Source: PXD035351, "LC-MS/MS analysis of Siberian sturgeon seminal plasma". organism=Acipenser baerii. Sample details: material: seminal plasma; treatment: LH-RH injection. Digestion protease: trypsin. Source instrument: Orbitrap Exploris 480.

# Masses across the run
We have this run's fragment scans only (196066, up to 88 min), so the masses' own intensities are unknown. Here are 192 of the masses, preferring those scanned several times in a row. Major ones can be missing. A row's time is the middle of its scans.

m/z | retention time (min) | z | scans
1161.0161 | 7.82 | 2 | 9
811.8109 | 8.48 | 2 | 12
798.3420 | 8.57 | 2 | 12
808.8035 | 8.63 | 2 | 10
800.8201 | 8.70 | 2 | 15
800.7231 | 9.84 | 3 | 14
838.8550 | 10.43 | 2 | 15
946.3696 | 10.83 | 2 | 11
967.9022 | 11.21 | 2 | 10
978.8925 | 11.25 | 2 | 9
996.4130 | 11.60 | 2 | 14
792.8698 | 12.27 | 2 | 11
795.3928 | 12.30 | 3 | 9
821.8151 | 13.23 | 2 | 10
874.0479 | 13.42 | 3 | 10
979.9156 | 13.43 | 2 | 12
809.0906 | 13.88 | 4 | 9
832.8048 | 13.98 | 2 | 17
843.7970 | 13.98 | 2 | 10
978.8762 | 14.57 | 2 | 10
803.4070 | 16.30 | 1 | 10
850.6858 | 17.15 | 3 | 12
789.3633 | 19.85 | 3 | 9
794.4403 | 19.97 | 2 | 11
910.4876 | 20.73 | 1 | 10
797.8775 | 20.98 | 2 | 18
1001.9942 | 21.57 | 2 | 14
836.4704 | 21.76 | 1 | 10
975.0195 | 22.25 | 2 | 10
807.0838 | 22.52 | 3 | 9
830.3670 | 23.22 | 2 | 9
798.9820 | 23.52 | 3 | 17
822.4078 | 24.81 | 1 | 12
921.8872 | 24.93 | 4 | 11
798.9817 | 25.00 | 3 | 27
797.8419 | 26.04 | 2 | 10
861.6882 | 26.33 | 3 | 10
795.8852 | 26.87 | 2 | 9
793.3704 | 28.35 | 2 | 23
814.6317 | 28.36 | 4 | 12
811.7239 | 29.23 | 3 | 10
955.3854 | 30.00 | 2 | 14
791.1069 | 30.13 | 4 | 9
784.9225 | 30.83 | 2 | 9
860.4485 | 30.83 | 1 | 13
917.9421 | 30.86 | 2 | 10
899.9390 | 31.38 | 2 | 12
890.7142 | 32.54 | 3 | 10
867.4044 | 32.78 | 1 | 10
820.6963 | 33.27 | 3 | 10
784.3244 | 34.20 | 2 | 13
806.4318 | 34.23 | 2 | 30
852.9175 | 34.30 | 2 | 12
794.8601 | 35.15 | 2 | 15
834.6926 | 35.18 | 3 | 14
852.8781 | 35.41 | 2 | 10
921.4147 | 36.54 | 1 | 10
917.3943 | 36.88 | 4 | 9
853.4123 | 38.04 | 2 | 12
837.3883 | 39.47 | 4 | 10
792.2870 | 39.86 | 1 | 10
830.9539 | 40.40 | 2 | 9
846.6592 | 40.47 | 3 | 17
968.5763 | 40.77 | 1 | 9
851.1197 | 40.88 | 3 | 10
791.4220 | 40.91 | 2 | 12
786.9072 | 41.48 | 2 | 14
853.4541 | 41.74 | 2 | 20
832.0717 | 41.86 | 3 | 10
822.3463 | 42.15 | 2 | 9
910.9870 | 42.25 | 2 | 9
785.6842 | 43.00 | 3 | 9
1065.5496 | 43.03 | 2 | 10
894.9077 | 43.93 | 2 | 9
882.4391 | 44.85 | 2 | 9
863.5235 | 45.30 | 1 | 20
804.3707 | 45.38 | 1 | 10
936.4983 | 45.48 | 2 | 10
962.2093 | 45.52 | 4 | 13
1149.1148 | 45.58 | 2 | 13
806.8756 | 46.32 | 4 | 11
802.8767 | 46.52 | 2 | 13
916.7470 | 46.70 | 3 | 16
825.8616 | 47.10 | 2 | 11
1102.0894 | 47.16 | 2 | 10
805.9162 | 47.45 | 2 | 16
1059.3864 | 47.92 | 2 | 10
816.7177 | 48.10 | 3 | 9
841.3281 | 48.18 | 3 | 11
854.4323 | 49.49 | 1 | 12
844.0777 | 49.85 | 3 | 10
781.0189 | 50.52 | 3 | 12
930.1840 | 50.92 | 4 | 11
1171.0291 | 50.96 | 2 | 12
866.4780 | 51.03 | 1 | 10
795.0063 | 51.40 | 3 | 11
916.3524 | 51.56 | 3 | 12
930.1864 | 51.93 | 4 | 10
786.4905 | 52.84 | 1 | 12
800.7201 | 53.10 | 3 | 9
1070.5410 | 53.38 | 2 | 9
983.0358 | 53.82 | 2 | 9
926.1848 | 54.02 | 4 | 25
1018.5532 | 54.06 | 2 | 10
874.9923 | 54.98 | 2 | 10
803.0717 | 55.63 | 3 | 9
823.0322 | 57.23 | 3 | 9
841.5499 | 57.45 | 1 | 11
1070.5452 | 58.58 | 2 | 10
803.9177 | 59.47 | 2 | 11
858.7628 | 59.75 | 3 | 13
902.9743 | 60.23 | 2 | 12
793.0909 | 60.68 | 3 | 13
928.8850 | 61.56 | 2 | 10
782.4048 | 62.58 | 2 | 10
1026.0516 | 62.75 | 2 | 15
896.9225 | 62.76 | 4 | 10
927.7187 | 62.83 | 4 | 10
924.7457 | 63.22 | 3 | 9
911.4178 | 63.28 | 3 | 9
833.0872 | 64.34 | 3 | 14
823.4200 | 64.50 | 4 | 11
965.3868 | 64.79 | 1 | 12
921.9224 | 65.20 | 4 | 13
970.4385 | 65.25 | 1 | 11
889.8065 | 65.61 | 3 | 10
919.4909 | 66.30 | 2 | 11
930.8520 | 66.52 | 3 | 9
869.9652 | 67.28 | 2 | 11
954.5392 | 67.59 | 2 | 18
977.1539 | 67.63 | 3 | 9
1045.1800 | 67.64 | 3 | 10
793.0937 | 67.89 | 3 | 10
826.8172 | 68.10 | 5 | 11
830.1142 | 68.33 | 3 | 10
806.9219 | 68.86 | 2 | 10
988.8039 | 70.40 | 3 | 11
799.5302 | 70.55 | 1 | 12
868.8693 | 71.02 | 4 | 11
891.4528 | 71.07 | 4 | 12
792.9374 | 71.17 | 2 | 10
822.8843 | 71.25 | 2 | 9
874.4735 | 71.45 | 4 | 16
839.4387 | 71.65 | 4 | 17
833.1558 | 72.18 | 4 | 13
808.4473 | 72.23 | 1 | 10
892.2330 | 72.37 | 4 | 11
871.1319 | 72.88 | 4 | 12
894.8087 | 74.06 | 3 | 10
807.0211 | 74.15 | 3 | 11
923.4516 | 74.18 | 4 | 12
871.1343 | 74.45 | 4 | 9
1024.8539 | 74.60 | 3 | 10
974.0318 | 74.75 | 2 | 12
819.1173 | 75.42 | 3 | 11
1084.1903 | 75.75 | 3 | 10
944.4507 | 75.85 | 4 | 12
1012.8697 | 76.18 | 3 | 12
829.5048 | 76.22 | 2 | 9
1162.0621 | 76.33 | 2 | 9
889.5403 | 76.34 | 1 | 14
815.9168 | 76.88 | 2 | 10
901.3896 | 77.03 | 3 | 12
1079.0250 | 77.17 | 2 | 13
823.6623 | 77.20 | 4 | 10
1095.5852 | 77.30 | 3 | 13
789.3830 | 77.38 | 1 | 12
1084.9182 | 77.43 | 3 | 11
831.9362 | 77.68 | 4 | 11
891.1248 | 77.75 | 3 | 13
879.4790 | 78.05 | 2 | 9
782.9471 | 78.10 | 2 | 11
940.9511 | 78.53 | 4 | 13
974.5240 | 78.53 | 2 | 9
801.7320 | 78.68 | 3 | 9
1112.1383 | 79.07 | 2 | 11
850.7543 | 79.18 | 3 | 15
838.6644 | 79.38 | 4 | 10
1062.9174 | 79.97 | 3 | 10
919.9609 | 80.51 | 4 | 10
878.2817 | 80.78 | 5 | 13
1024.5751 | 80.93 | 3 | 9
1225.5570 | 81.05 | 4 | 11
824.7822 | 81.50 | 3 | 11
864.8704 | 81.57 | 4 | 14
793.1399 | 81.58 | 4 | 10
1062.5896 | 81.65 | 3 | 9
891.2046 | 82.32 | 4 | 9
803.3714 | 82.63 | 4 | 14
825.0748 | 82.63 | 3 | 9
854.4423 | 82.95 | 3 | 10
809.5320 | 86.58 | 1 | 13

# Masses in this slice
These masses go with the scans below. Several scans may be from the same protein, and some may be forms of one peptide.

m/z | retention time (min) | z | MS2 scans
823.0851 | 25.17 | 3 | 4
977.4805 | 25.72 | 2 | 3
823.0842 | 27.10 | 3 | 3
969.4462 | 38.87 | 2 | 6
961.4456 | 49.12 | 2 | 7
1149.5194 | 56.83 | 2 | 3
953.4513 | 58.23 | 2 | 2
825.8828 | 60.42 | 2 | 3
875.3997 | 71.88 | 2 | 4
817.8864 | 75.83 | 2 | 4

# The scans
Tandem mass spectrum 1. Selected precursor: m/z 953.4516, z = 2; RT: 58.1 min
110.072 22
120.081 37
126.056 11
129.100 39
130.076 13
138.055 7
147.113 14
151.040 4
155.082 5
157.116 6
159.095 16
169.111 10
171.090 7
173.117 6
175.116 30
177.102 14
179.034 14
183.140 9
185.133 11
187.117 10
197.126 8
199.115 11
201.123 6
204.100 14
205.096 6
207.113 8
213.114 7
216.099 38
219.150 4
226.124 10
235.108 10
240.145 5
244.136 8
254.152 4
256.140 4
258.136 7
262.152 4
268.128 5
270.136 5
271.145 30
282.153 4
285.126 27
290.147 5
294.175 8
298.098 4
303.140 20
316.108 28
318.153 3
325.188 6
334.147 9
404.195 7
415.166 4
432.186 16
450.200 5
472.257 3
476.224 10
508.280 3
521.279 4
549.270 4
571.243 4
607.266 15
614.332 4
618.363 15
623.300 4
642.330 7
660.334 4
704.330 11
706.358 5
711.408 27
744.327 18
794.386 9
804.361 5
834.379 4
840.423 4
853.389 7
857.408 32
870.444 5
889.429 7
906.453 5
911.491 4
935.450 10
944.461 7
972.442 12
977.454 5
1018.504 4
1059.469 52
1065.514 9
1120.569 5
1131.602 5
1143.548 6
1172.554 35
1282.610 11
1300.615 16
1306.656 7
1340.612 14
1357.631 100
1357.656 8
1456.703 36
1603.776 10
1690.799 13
Peptide candidates:
  SQSFVGQISDLHMWDR [0.99]
From: Pentraxin family member (EOD39_13705, A0A662YMV0, Acipenser ruthenus)
Labelled peaks:
  1357.631 y11
  1059.469 y8
  216.099 b2
  120.081 F immonium
  1456.703 y12
  1172.554 y9
  857.408 y6
  175.116 y1
  110.072 H immonium
  744.327 y5
  432.186 b4-H2O
  1300.615 y10
  607.266 y4
  1340.612 y11-NH3
  1690.799 y14
  972.442 y7
  1282.610 b12-NH3
  1603.776 y13
  476.224 y3
  235.108 internal-SF
  207.113 internal-SF-CO
  201.123 internal-IS
  450.200 b4
  290.147 y2
  549.270 b5

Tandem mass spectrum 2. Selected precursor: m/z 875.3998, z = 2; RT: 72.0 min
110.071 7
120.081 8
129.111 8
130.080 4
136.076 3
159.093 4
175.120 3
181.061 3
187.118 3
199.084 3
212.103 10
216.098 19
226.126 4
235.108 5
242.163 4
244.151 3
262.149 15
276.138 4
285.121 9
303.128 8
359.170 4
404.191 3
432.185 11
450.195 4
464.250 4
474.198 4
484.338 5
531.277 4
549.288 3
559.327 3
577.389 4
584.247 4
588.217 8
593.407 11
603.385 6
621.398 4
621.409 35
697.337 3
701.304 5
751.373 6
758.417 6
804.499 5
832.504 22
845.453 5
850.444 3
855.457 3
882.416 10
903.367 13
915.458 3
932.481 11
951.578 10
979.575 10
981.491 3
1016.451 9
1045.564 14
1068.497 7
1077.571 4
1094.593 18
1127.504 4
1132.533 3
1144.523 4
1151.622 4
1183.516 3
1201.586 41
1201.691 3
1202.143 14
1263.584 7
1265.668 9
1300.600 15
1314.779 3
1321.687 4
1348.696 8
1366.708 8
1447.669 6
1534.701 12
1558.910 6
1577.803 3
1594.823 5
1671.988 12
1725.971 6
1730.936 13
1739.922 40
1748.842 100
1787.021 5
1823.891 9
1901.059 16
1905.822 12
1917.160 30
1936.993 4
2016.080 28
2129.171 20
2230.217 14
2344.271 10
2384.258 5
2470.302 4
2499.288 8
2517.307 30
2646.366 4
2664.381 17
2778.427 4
Relative to scan 1, the neutral mass is about 156.10 Da lighter. The peaks in common include scan 1's b2 and b4. Moved by the same mass: that scan's y5 to 588.217 (y4 here), y6 to 701.304 (y5 here), y8 to 903.367 (y7 here), y9 to 1016.451 (y8 here), y10 to 1144.523 (y9 here).
Peptide candidates:
  SQSFVGQISDLHMWD [0.99]
From: Pentraxin family member (EOD39_13705, A0A662YMV0, Acipenser ruthenus)
Labelled peaks:
  216.098 b2
  1300.600 y11
  903.367 y7
  1534.701 y13
  432.185 b4-H2O
  285.121 b3-H2O
  1016.451 y8
  120.081 F immonium
  303.128 b3
  588.217 y4
  110.071 H immonium
  1447.669 y12
  701.304 y5
  1144.523 y9
  159.093 W immonium
  450.195 b4
  1183.516 y10-H2O

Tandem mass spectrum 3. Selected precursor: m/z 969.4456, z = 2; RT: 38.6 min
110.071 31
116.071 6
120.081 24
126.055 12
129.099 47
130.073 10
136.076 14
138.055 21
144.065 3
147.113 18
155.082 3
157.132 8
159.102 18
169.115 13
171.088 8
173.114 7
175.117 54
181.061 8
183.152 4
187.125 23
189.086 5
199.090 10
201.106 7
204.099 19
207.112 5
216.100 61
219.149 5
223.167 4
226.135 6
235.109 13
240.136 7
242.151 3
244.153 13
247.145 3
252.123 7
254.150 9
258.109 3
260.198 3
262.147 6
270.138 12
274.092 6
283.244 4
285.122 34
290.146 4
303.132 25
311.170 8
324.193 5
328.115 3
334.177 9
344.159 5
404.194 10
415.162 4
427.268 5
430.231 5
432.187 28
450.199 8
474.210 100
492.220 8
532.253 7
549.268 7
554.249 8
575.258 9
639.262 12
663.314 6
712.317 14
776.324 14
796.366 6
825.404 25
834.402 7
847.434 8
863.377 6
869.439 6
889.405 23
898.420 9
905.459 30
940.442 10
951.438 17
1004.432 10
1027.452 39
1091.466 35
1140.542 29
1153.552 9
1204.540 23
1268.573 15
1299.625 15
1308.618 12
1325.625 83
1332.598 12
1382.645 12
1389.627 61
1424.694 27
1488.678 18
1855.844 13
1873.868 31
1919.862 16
Compared with scan 1, this peptide measures about 31.99 Da heavier. The peaks in common include that scan's b2, b4, b5, y1 and y2. Moved by the same mass: that scan's y4 to 639.262, y5 to 776.324, y6 to 889.405, y7 to 1004.432, y8 to 1091.466.
Peptide candidates:
  SQSFVGQISDLHM[Oxidation]W[Oxidation]DR [0.90]
From: Pentraxin family member (EOD39_13705, A0A662YMV0, Acipenser ruthenus)
Labelled peaks:
  474.210 y3-H2O
  1325.625 y11-CH4SO
  1389.627 y11
  216.100 b2
  175.117 y1
  1091.466 y8
  285.122 b3-H2O
  110.071 H immonium
  1140.542 y9-CH4SO
  432.187 b4-H2O
  1424.694 y12-CH4SO
  825.404 y6-CH4SO
  303.132 b3
  120.081 F immonium
  1204.540 y9
  889.405 y6
  1488.678 y12
  1299.625 b12
  712.317 y5-CH4SO
  776.324 y5
  235.109 internal-SF
  1332.598 y10
  639.262 y4
  1004.432 y7
  575.258 y4-CH4SO
  334.177 internal-SFV
  492.220 y3
  450.199 b4
  847.434 b8
  549.268 b5
  207.112 internal-SF-CO
  219.149 internal-FV-CO
  290.146 y2
  242.151 internal-QI
  247.145 internal-FV

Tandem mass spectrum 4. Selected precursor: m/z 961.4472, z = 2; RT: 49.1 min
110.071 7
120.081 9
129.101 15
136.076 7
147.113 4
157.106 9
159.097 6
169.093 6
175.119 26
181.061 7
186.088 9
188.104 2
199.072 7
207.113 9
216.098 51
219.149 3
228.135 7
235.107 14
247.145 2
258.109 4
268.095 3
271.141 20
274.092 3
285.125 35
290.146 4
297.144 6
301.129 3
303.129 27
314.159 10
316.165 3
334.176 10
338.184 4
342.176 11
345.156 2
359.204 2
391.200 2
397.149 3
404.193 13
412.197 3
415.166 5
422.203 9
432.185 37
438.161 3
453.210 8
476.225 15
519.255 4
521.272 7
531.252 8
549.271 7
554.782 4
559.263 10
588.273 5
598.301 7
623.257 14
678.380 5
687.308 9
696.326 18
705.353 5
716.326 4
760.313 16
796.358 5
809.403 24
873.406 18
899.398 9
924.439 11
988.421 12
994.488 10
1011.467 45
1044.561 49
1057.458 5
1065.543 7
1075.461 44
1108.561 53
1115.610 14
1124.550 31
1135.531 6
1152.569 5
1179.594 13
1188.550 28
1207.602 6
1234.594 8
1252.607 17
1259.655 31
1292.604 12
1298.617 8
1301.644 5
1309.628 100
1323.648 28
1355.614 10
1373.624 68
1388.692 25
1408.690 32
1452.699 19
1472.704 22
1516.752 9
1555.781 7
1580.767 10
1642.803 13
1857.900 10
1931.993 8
Relative to scan 3, the neutral mass is about 16.00 Da lighter. Shared peaks include that scan's b2, b3, b5, y1 and y2. Moved by the same mass: scan 3's y3 to 476.225, y4 to 623.257, y5 to 760.313, y6 to 873.406, y7 to 988.421.
Peptide candidates:
  SQSFVGQISDLHM[Oxidation]WDR [0.99]
From: Pentraxin family member (EOD39_13705, A0A662YMV0, Acipenser ruthenus)
Labelled peaks:
  1309.628 y11-CH4SO
  1373.624 y11
  216.098 b2
  1011.467 y8-CH4SO
  1075.461 y8
  432.185 b4-H2O
  285.125 b3-H2O
  1408.690 y12-CH4SO
  1124.550 y9-CH4SO
  1188.550 y9
  303.129 b3
  175.119 y1
  809.403 y6-CH4SO
  1472.704 y12
  873.406 y6
  1252.607 y10-CH4SO
  760.313 y5
  476.225 y3
  623.257 y4
  1642.803 y14-CH4SO
  988.421 y7
  1355.614 y11-H2O
  559.263 y4-CH4SO
  334.176 internal-SFV
  120.081 F immonium
  687.308 y11^2
  1298.617 y10-H2O
  531.252 b5-H2O
  453.210 internal-SDLH
  110.071 H immonium
  549.271 b5
  199.072 b2-NH3
  521.272 a5
  1057.458 y8-H2O
  588.273 b6-H2O
  290.146 y2
  716.326 b7-H2O
  316.165 internal-SFV-H2O
  391.200 internal-SFVG
  188.104 a2

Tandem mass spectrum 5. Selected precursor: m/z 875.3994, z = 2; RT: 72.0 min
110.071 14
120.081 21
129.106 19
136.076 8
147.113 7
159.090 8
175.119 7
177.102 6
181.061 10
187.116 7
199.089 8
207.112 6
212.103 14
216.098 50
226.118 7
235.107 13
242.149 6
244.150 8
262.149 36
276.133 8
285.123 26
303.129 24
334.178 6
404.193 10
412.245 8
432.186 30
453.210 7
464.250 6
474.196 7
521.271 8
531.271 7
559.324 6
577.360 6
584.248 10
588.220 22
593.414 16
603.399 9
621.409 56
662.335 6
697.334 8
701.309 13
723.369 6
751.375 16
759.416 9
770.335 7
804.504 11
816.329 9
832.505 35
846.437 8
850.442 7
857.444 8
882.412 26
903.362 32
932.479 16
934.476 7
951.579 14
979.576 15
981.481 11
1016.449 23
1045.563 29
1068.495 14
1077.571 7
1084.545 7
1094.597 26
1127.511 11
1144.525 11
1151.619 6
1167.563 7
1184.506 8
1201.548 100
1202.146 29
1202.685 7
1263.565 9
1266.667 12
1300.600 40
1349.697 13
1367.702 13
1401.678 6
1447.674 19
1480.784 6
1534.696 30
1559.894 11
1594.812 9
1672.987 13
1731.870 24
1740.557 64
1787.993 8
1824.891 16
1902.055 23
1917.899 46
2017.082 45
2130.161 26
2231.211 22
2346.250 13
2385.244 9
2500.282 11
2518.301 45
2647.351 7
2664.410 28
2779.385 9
The same precursor as scan 2 and at about the same time. Shared peaks include scan 2's y4, y5, y7, y8, y9, y11, y12 and y13.
Peptide candidates:
  SQSFVGQISDLHMWD [0.99]
From: Pentraxin family member (EOD39_13705, A0A662YMV0, Acipenser ruthenus)
Labelled peaks:
  1201.548 y10
  216.098 b2
  1300.600 y11
  903.362 y7
  432.186 b4-H2O
  1534.696 y13
  285.123 b3-H2O
  303.129 b3
  1016.449 y8
  588.220 y4
  120.081 F immonium
  1447.674 y12
  110.071 H immonium
  701.309 y5
  1144.525 y9
  816.329 y6
  159.090 W immonium
  1184.506 y10-NH3
  934.476 b9
  453.210 internal-SDLH
  334.178 internal-SFV

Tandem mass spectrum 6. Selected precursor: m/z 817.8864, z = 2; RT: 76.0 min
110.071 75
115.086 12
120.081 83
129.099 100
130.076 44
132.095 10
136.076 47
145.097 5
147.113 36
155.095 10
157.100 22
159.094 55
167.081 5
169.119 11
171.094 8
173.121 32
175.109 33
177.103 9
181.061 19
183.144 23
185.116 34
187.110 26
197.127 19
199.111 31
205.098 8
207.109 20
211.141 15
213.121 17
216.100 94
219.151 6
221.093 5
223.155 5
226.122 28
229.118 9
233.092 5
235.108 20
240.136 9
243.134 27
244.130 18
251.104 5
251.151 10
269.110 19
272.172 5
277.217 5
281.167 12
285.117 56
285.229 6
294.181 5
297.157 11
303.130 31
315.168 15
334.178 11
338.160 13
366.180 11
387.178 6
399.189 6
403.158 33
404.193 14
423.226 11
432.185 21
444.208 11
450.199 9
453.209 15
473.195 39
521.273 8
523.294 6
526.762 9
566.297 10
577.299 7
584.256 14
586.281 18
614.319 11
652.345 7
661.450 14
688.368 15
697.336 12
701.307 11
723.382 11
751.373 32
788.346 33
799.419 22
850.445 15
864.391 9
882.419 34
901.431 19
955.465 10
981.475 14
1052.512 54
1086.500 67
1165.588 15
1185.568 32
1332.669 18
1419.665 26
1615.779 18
Against scan 5, the neutral mass is about 115.03 Da lighter. Recurring here: scan 5's b2 and b3. Moved by the same mass: that scan's y4 to 473.195 (y3 here), y5 to 586.281 (y4 here), y6 to 701.307 (y5 here), y7 to 788.346 (y6 here), y8 to 901.431 (y7 here).
Peptide candidates:
  SQSFVGQISDLHMW [0.99]
From: Pentraxin family member (EOD39_13705, A0A662YMV0, Acipenser ruthenus)
Labelled peaks:
  216.100 b2
  120.081 F immonium
  110.071 H immonium
  1086.500 y9
  285.117 b3-H2O
  159.094 W immonium
  473.195 y3
  788.346 y6
  1185.568 y10
  303.130 b3
  1419.665 y12
  432.185 b4-H2O
  901.431 y7
  586.281 y4
  453.209 internal-SDLH
  334.178 internal-SFV
  444.208 internal-QISD
  701.307 y5
  366.180 internal-DLH
  450.199 b4
  205.098 y1

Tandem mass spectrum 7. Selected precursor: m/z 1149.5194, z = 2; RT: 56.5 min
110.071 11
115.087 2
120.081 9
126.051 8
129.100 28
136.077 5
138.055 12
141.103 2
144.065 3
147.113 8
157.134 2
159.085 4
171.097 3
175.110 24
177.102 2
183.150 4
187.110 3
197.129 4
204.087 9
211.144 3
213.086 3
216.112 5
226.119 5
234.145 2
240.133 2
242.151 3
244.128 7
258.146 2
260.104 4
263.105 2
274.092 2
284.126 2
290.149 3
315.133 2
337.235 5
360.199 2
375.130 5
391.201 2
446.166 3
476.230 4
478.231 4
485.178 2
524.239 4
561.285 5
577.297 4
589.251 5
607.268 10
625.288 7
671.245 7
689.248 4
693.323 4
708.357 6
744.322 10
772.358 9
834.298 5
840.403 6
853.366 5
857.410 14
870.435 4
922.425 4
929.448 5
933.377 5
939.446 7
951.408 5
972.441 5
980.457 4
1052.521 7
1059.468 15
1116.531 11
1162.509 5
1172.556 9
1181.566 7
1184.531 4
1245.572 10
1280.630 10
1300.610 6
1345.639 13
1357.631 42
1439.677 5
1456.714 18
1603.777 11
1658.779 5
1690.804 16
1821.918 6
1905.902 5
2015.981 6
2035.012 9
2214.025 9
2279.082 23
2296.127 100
Peptide candidates:
  FDKSQ[Deamidated]SFVGQISDLHMWDR picked at isotope +1 [0.90]
From: Pentraxin family member (EOD39_13705, A0A662YMV0, Acipenser ruthenus)
Labelled peaks:
  1357.631 y11
  1456.714 y12
  1690.804 b15
  1059.468 y8
  857.410 y6
  110.071 H immonium
  1603.777 y13
  607.268 b5
  744.322 y5
  1172.556 y9
  120.081 F immonium
  1300.610 y10
  1439.677 y12-NH3
  972.441 y7
  589.251 b5-H2O
  476.230 y3
  922.425 b8-H2O
  478.231 b4
  290.149 y2
  391.201 b3
  263.105 b2

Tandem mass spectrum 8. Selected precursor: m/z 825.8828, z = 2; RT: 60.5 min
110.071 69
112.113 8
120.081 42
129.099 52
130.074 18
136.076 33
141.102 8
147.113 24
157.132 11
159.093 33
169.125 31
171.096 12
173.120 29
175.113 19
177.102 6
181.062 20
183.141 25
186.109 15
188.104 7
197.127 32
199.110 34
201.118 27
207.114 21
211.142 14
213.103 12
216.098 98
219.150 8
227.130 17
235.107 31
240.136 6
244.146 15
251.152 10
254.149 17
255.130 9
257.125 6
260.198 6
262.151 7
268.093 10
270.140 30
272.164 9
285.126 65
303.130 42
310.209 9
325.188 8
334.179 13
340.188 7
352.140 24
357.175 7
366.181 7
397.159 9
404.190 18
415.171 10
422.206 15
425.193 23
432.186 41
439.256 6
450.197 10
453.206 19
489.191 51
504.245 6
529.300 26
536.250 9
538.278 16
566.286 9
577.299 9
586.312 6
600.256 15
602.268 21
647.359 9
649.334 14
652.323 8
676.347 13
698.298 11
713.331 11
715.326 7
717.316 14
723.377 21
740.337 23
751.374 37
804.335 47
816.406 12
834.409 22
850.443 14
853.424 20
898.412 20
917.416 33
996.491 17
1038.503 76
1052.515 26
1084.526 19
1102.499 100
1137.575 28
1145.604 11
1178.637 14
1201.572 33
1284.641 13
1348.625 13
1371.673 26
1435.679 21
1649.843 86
Relative to scan 6, this peptide measures about 15.99 Da heavier. Shared peaks include that scan's b2, b3 and b4. Moved by the same mass: scan 6's y3 to 489.191, y4 to 602.268, y6 to 804.335, y7 to 917.416, y9 to 1102.499.
Peptide candidates:
  SQSFVGQISDLHM[Oxidation]W [0.75]
  SQSFVGQISDLHMW[Oxidation] [0.25]
From: Pentraxin family member (EOD39_13705, A0A662YMV0, Acipenser ruthenus)
Labelled peaks (first sequence):
  1102.499 y9
  216.098 b2
  1038.503 y9-CH4SO
  110.071 H immonium
  489.191 y3
  804.335 y6
  120.081 F immonium
  303.130 b3
  432.186 b4-H2O
  159.093 W immonium
  1201.572 y10
  917.416 y7
  1137.575 y10-CH4SO
  1371.673 y12-CH4SO
  740.337 y6-CH4SO
  425.193 y3-CH4SO
  602.268 y4
  1435.679 y12
  853.424 y7-CH4SO
  453.206 internal-SDLH
  538.278 y4-CH4SO
  422.206 a4
  1284.641 y11-CH4SO
  1348.625 y11
  334.179 internal-SFV
  450.197 b4
  715.326 b13-NH3^2
  188.104 a2

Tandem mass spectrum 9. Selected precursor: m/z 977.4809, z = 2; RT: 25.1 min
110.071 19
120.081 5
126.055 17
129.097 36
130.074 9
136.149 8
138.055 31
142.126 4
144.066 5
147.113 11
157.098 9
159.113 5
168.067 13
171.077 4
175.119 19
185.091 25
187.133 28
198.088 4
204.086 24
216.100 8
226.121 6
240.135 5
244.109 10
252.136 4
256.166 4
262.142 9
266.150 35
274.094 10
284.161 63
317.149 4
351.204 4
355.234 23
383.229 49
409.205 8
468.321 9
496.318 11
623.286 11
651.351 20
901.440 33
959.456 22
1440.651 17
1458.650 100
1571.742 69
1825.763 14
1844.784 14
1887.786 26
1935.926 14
Peptide candidates:
  PSVVLGQEQDSYGGKFDK [0.99]
From: Pentraxin family member (EOD39_13705, A0A662YMV0, Acipenser ruthenus)
Labelled peaks:
  1458.650 y13
  1571.742 y14
  284.161 b3
  383.229 b4
  266.150 b3-H2O
  901.440 y8
  185.091 b2
  355.234 a4
  651.351 y6
  1440.651 y13-H2O
  147.113 y1
  496.318 b5
  157.098 a2
  468.321 a5
  262.142 y2
  409.205 y3
  120.081 F immonium
  256.166 a3

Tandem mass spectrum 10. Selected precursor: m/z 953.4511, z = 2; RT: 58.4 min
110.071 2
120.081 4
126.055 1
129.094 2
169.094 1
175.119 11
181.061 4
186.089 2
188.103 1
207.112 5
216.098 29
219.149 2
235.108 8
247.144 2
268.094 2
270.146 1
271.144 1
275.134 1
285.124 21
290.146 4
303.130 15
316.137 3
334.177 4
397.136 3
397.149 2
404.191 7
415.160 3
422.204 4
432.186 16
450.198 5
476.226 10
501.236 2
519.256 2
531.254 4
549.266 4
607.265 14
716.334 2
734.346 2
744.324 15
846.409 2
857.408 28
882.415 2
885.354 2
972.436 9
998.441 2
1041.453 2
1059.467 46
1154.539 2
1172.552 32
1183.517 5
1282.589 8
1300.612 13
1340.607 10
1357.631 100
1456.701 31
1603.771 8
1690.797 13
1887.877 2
Same precursor as scan 1 and at about the same time. The peaks in common include scan 1's y7, y8, y9, y10, y11, y12, y13 and y14.
Peptide candidates:
  SQSFVGQISDLHMWDR [0.99]
From: Pentraxin family member (EOD39_13705, A0A662YMV0, Acipenser ruthenus)
Labelled peaks:
  1357.631 y11
  1059.467 y8
  1172.552 y9
  1456.701 y12
  216.098 b2
  857.408 y6
  432.186 b4-H2O
  303.130 b3
  744.324 y5
  607.265 y4
  1300.612 y10
  1690.797 y14
  175.119 y1
  1340.607 y11-NH3
  476.226 y3
  972.436 y7
  1603.771 y13
  235.108 internal-SF
  450.198 b4
  207.112 internal-SF-CO
  120.081 F immonium
  422.204 a4
  334.177 internal-SFV
  531.254 b5-H2O
  549.266 b5
  290.146 y2
  186.089 internal-GQ
  1041.453 y8-H2O
  1154.539 y9-H2O
  219.149 internal-FV-CO
  110.071 H immonium
  734.346 b7
  716.334 b7-H2O
  247.144 internal-FV
  275.134 a3
  188.103 a2

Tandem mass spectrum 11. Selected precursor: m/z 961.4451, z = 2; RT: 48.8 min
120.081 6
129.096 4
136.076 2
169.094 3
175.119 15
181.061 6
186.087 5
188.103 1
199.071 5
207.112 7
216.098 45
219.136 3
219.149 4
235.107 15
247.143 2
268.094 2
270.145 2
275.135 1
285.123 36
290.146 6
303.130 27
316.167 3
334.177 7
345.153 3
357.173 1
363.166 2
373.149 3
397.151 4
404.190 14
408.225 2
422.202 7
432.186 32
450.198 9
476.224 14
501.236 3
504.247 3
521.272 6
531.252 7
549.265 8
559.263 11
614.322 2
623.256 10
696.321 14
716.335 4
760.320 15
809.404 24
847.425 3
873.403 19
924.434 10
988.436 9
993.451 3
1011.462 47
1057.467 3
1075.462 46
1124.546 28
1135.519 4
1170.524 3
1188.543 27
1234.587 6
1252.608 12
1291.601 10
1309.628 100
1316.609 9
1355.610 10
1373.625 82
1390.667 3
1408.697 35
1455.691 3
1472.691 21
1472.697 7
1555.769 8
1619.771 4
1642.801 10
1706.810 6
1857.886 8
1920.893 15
The same precursor as scan 4 and at about the same time. The peaks in common include that scan's y4, y5, y6, y7, y8, y9, y11 and y12.
Peptide candidates:
  SQSFVGQISDLHM[Oxidation]WDR [0.99]
From: Pentraxin family member (EOD39_13705, A0A662YMV0, Acipenser ruthenus)
Labelled peaks:
  1309.628 y11-CH4SO
  1373.625 y11
  1011.462 y8-CH4SO
  1075.462 y8
  216.098 b2
  285.123 b3-H2O
  1408.697 y12-CH4SO
  432.186 b4-H2O
  1124.546 y9-CH4SO
  1188.543 y9
  303.130 b3
  809.404 y6-CH4SO
  873.403 y6
  175.119 y1
  235.107 internal-SF
  760.320 y5
  476.224 y3
  696.321 y5-CH4SO
  1252.608 y10-CH4SO
  559.263 y4-CH4SO
  1642.801 y14-CH4SO
  924.434 y7-CH4SO
  623.256 y4
  1355.610 y11-H2O
  988.436 y7
  1316.609 y10
  450.198 b4
  1555.769 y13-CH4SO
  549.265 b5
  422.202 a4
  334.177 internal-SFV
  207.112 internal-SF-CO
  531.252 b5-H2O
  1472.697 y12
  120.081 F immonium
  521.272 a5
  1706.810 y14
  290.146 y2
  186.087 internal-GQ
  199.071 b2-NH3
  716.335 b7-H2O
  1619.771 y13
  219.149 internal-FV-CO
  847.425 b8
  316.167 internal-SFV-H2O
  1170.524 y9-H2O
  345.153 internal-QSF-H2O
  247.143 internal-FV
  363.166 internal-QSF
  275.135 a3
  188.103 a2

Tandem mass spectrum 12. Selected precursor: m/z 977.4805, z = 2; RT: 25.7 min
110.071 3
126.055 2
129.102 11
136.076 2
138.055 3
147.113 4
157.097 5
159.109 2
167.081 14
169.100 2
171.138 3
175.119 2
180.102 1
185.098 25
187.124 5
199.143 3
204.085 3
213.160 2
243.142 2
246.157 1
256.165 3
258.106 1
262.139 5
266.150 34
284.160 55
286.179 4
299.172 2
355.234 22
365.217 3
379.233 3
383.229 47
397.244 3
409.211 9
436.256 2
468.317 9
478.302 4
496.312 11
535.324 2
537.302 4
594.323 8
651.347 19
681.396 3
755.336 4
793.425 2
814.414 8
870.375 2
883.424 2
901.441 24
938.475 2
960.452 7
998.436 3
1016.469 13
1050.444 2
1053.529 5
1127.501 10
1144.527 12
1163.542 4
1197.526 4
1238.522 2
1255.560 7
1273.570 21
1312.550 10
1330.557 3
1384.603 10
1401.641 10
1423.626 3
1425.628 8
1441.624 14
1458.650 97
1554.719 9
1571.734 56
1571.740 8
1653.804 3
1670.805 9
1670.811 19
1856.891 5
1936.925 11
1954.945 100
Same precursor as scan 9. The peaks in common include scan 9's b5, y1, y2, y3, y6, y8, y13 and y14.
Peptide candidates:
  PSVVLGQEQDSYGGKFDK [0.99]
From: Pentraxin family member (EOD39_13705, A0A662YMV0, Acipenser ruthenus)
Labelled peaks:
  1458.650 y13
  1571.734 y14
  284.160 b3
  383.229 b4
  266.150 b3-H2O
  901.441 y8
  355.234 a4
  1273.570 y11
  651.347 y6
  1441.624 y13-NH3
  167.081 b2-H2O
  1016.469 y9
  1144.527 y10
  496.312 b5
  129.102 y1-H2O
  1384.603 y12-NH3
  1401.641 y12
  1127.501 y10-NH3
  409.211 y3
  468.317 a5
  1554.719 y14-NH3
  1670.805 y15
  814.414 y7
  594.323 y5
  1255.560 y11-H2O
  157.097 a2
  262.139 y2
  1856.891 y17
  1053.529 b10
  478.302 b5-H2O
  147.113 y1
  537.302 y4
  365.217 b4-H2O
  256.165 a3
  199.143 internal-VV
  681.396 b7
  535.324 b6-H2O
  213.160 internal-VL
  883.424 y8-H2O
  136.076 Y immonium
  299.172 internal-LGQ
  258.106 internal-QE

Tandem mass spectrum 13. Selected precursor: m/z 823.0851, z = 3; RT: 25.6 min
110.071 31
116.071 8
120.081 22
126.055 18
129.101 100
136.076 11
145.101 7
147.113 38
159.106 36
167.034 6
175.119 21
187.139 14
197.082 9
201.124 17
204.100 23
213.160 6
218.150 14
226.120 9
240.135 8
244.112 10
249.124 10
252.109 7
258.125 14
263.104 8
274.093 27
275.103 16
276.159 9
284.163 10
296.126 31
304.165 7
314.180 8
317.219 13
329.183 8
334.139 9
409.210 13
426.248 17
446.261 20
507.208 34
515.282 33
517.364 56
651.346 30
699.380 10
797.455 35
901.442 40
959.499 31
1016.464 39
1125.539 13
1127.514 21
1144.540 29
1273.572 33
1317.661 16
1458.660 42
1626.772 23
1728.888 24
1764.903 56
Compared with scan 9, the neutral mass is about 513.29 Da heavier. Recurring here: scan 9's y1, y3, y6, y8 and y13. Moved by the same mass: scan 9's b3 to 797.455 (b8 here).
Peptide candidates:
  SLQGKPSVVLGQEQDSYGGKFDK [0.99]
From: Pentraxin family member (EOD39_13705, A0A662YMV0, Acipenser ruthenus)
Labelled peaks:
  129.101 y1-H2O
  1458.660 y13
  901.442 y8
  1016.464 y9
  147.113 y1
  797.455 b8
  1273.572 y11
  651.346 y6
  1144.540 y10
  120.081 F immonium
  1127.514 y10-NH3
  201.124 b2
  409.210 y3
  136.076 Y immonium
  284.163 internal-PSV
  314.180 internal-QGK
  329.183 b3

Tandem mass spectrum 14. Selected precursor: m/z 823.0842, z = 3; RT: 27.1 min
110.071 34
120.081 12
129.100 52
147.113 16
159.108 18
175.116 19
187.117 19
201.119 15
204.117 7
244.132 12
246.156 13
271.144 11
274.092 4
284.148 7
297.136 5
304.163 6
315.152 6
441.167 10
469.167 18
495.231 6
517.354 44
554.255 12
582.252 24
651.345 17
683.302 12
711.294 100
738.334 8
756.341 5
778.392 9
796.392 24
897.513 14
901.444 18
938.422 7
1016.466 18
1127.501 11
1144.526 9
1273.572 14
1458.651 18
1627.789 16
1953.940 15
The same precursor as scan 13, but 2 min later. Shared peaks include that scan's y1, y6, y8, y9, y10, y11 and y13.
Peptide candidates:
  SLQGKPSVVLGQEQDSYGGKFDK [0.90]
From: Pentraxin family member (EOD39_13705, A0A662YMV0, Acipenser ruthenus)
Labelled peaks:
  796.392 y7-H2O
  901.444 y8
  1458.651 y13
  1016.466 y9
  651.345 y6
  147.113 y1
  1953.940 y18
  1273.572 y11
  120.081 F immonium
  244.132 y2-H2O
  1127.501 y10-NH3
  1144.526 y10

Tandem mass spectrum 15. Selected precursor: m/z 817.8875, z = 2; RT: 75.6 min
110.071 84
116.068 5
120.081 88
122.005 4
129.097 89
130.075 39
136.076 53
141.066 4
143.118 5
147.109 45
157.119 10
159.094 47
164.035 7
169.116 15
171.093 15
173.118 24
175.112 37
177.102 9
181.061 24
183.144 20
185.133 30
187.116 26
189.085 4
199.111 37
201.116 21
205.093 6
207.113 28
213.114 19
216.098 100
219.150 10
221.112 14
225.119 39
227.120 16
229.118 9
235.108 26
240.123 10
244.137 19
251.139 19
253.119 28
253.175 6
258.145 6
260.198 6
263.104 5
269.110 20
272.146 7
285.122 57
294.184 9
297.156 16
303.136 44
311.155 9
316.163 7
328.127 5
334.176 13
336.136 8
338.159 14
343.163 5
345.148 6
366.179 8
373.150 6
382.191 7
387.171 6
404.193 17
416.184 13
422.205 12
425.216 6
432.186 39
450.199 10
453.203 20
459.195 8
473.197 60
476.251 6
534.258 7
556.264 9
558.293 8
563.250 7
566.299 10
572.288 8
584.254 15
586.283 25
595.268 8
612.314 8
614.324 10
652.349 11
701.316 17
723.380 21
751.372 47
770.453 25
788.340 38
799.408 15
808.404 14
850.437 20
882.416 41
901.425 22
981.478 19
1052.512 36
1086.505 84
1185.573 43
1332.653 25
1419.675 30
The same precursor as scan 6 and at about the same time. Shared peaks include scan 6's y3, y4, y5, y6, y7, y9, y10 and y12.
Peptide candidates:
  SQSFVGQISDLHMW [0.99]
From: Pentraxin family member (EOD39_13705, A0A662YMV0, Acipenser ruthenus)
Labelled peaks:
  216.098 b2
  120.081 F immonium
  110.071 H immonium
  1086.505 y9
  473.197 y3
  285.122 b3-H2O
  159.094 W immonium
  1185.573 y10
  432.186 b4-H2O
  788.340 y6
  1419.675 y12
  1332.653 y11
  586.283 y4
  901.425 y7
  701.316 y5
  334.176 internal-SFV
  422.205 a4
  450.199 b4
  336.136 y2
  366.179 internal-DLH
  316.163 internal-SFV-H2O
  382.191 internal-LHM

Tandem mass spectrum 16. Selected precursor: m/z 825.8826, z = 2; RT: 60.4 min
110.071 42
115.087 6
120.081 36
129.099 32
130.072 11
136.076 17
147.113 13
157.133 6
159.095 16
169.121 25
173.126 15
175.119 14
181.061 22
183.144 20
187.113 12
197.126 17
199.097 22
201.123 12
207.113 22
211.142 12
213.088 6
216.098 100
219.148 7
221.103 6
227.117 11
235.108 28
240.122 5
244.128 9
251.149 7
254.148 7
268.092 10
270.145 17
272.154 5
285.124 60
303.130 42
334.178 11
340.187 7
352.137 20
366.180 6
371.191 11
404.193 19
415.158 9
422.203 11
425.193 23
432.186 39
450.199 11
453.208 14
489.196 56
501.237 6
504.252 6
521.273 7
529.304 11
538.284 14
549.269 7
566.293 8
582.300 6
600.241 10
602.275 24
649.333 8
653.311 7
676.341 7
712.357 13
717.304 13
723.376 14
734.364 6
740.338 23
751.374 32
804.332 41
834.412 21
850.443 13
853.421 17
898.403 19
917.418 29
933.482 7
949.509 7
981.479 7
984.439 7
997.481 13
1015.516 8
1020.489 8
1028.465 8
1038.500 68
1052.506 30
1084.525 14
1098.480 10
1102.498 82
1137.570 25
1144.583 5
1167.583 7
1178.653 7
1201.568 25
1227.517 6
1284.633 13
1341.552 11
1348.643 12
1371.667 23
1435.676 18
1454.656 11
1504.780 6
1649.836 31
Against scan 15, this peptide measures about 15.99 Da heavier. Recurring here: scan 15's b2 and b4. Shifted by that mass: scan 15's y3 to 489.196, y4 to 602.275, y5 to 717.304, y6 to 804.332, y7 to 917.418.
Peptide candidates:
  SQSFVGQISDLHM[Oxidation]W [0.75]
  SQSFVGQISDLHMW[Oxidation] [0.25]
From: Pentraxin family member (EOD39_13705, A0A662YMV0, Acipenser ruthenus)
Labelled peaks (first sequence):
  216.098 b2
  1102.498 y9
  1038.500 y9-CH4SO
  285.124 b3-H2O
  489.196 y3
  303.130 b3
  110.071 H immonium
  804.332 y6
  432.186 b4-H2O
  120.081 F immonium
  917.418 y7
  1201.568 y10
  1137.570 y10-CH4SO
  602.275 y4
  740.338 y6-CH4SO
  1371.667 y12-CH4SO
  425.193 y3-CH4SO
  352.137 y2
  1435.676 y12
  853.421 y7-CH4SO
  453.208 internal-SDLH
  717.304 y5
  1284.633 y11-CH4SO
  1348.643 y11
  450.199 b4
  334.178 internal-SFV
  422.203 a4
  1028.465 y8-NH3
  521.273 a5
  981.479 y8-CH4SO
  549.269 b5
  366.180 internal-DLH

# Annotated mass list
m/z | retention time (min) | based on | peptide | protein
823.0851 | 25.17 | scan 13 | SLQGKPSVVLGQEQDSYGGKFDK | Pentraxin family member (A0A662YMV0)
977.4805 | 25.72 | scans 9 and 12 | PSVVLGQEQDSYGGKFDK | Pentraxin family member (A0A662YMV0)
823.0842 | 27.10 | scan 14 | SLQGKPSVVLGQEQDSYGGKFDK | Pentraxin family member (A0A662YMV0)
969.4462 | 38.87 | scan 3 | SQSFVGQISDLHM[Oxidation]W[Oxidation]DR | Pentraxin family member (A0A662YMV0)
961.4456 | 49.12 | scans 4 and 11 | SQSFVGQISDLHM[Oxidation]WDR | Pentraxin family member (A0A662YMV0)
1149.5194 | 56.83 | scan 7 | FDKSQ[Deamidated]SFVGQISDLHMWDR picked at isotope +1 | Pentraxin family member (A0A662YMV0)
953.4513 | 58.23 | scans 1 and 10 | SQSFVGQISDLHMWDR | Pentraxin family member (A0A662YMV0)
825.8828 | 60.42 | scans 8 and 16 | SQSFVGQISDLHM[Oxidation]W (site uncertain) | Pentraxin family member (A0A662YMV0)
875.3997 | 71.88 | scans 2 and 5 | SQSFVGQISDLHMWD | Pentraxin family member (A0A662YMV0)
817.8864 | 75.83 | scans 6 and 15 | SQSFVGQISDLHMW | Pentraxin family member (A0A662YMV0)

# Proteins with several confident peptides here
- Scans 1, 2, 3, 4, 5, 6, 7, 8, 9, 10, 11, 12, 13, 14, 15 and 16: 6 peptides of Pentraxin family member (EOD39_13705, A0A662YMV0, Acipenser ruthenus). These scans cover residues 144-182 of its 241 residues.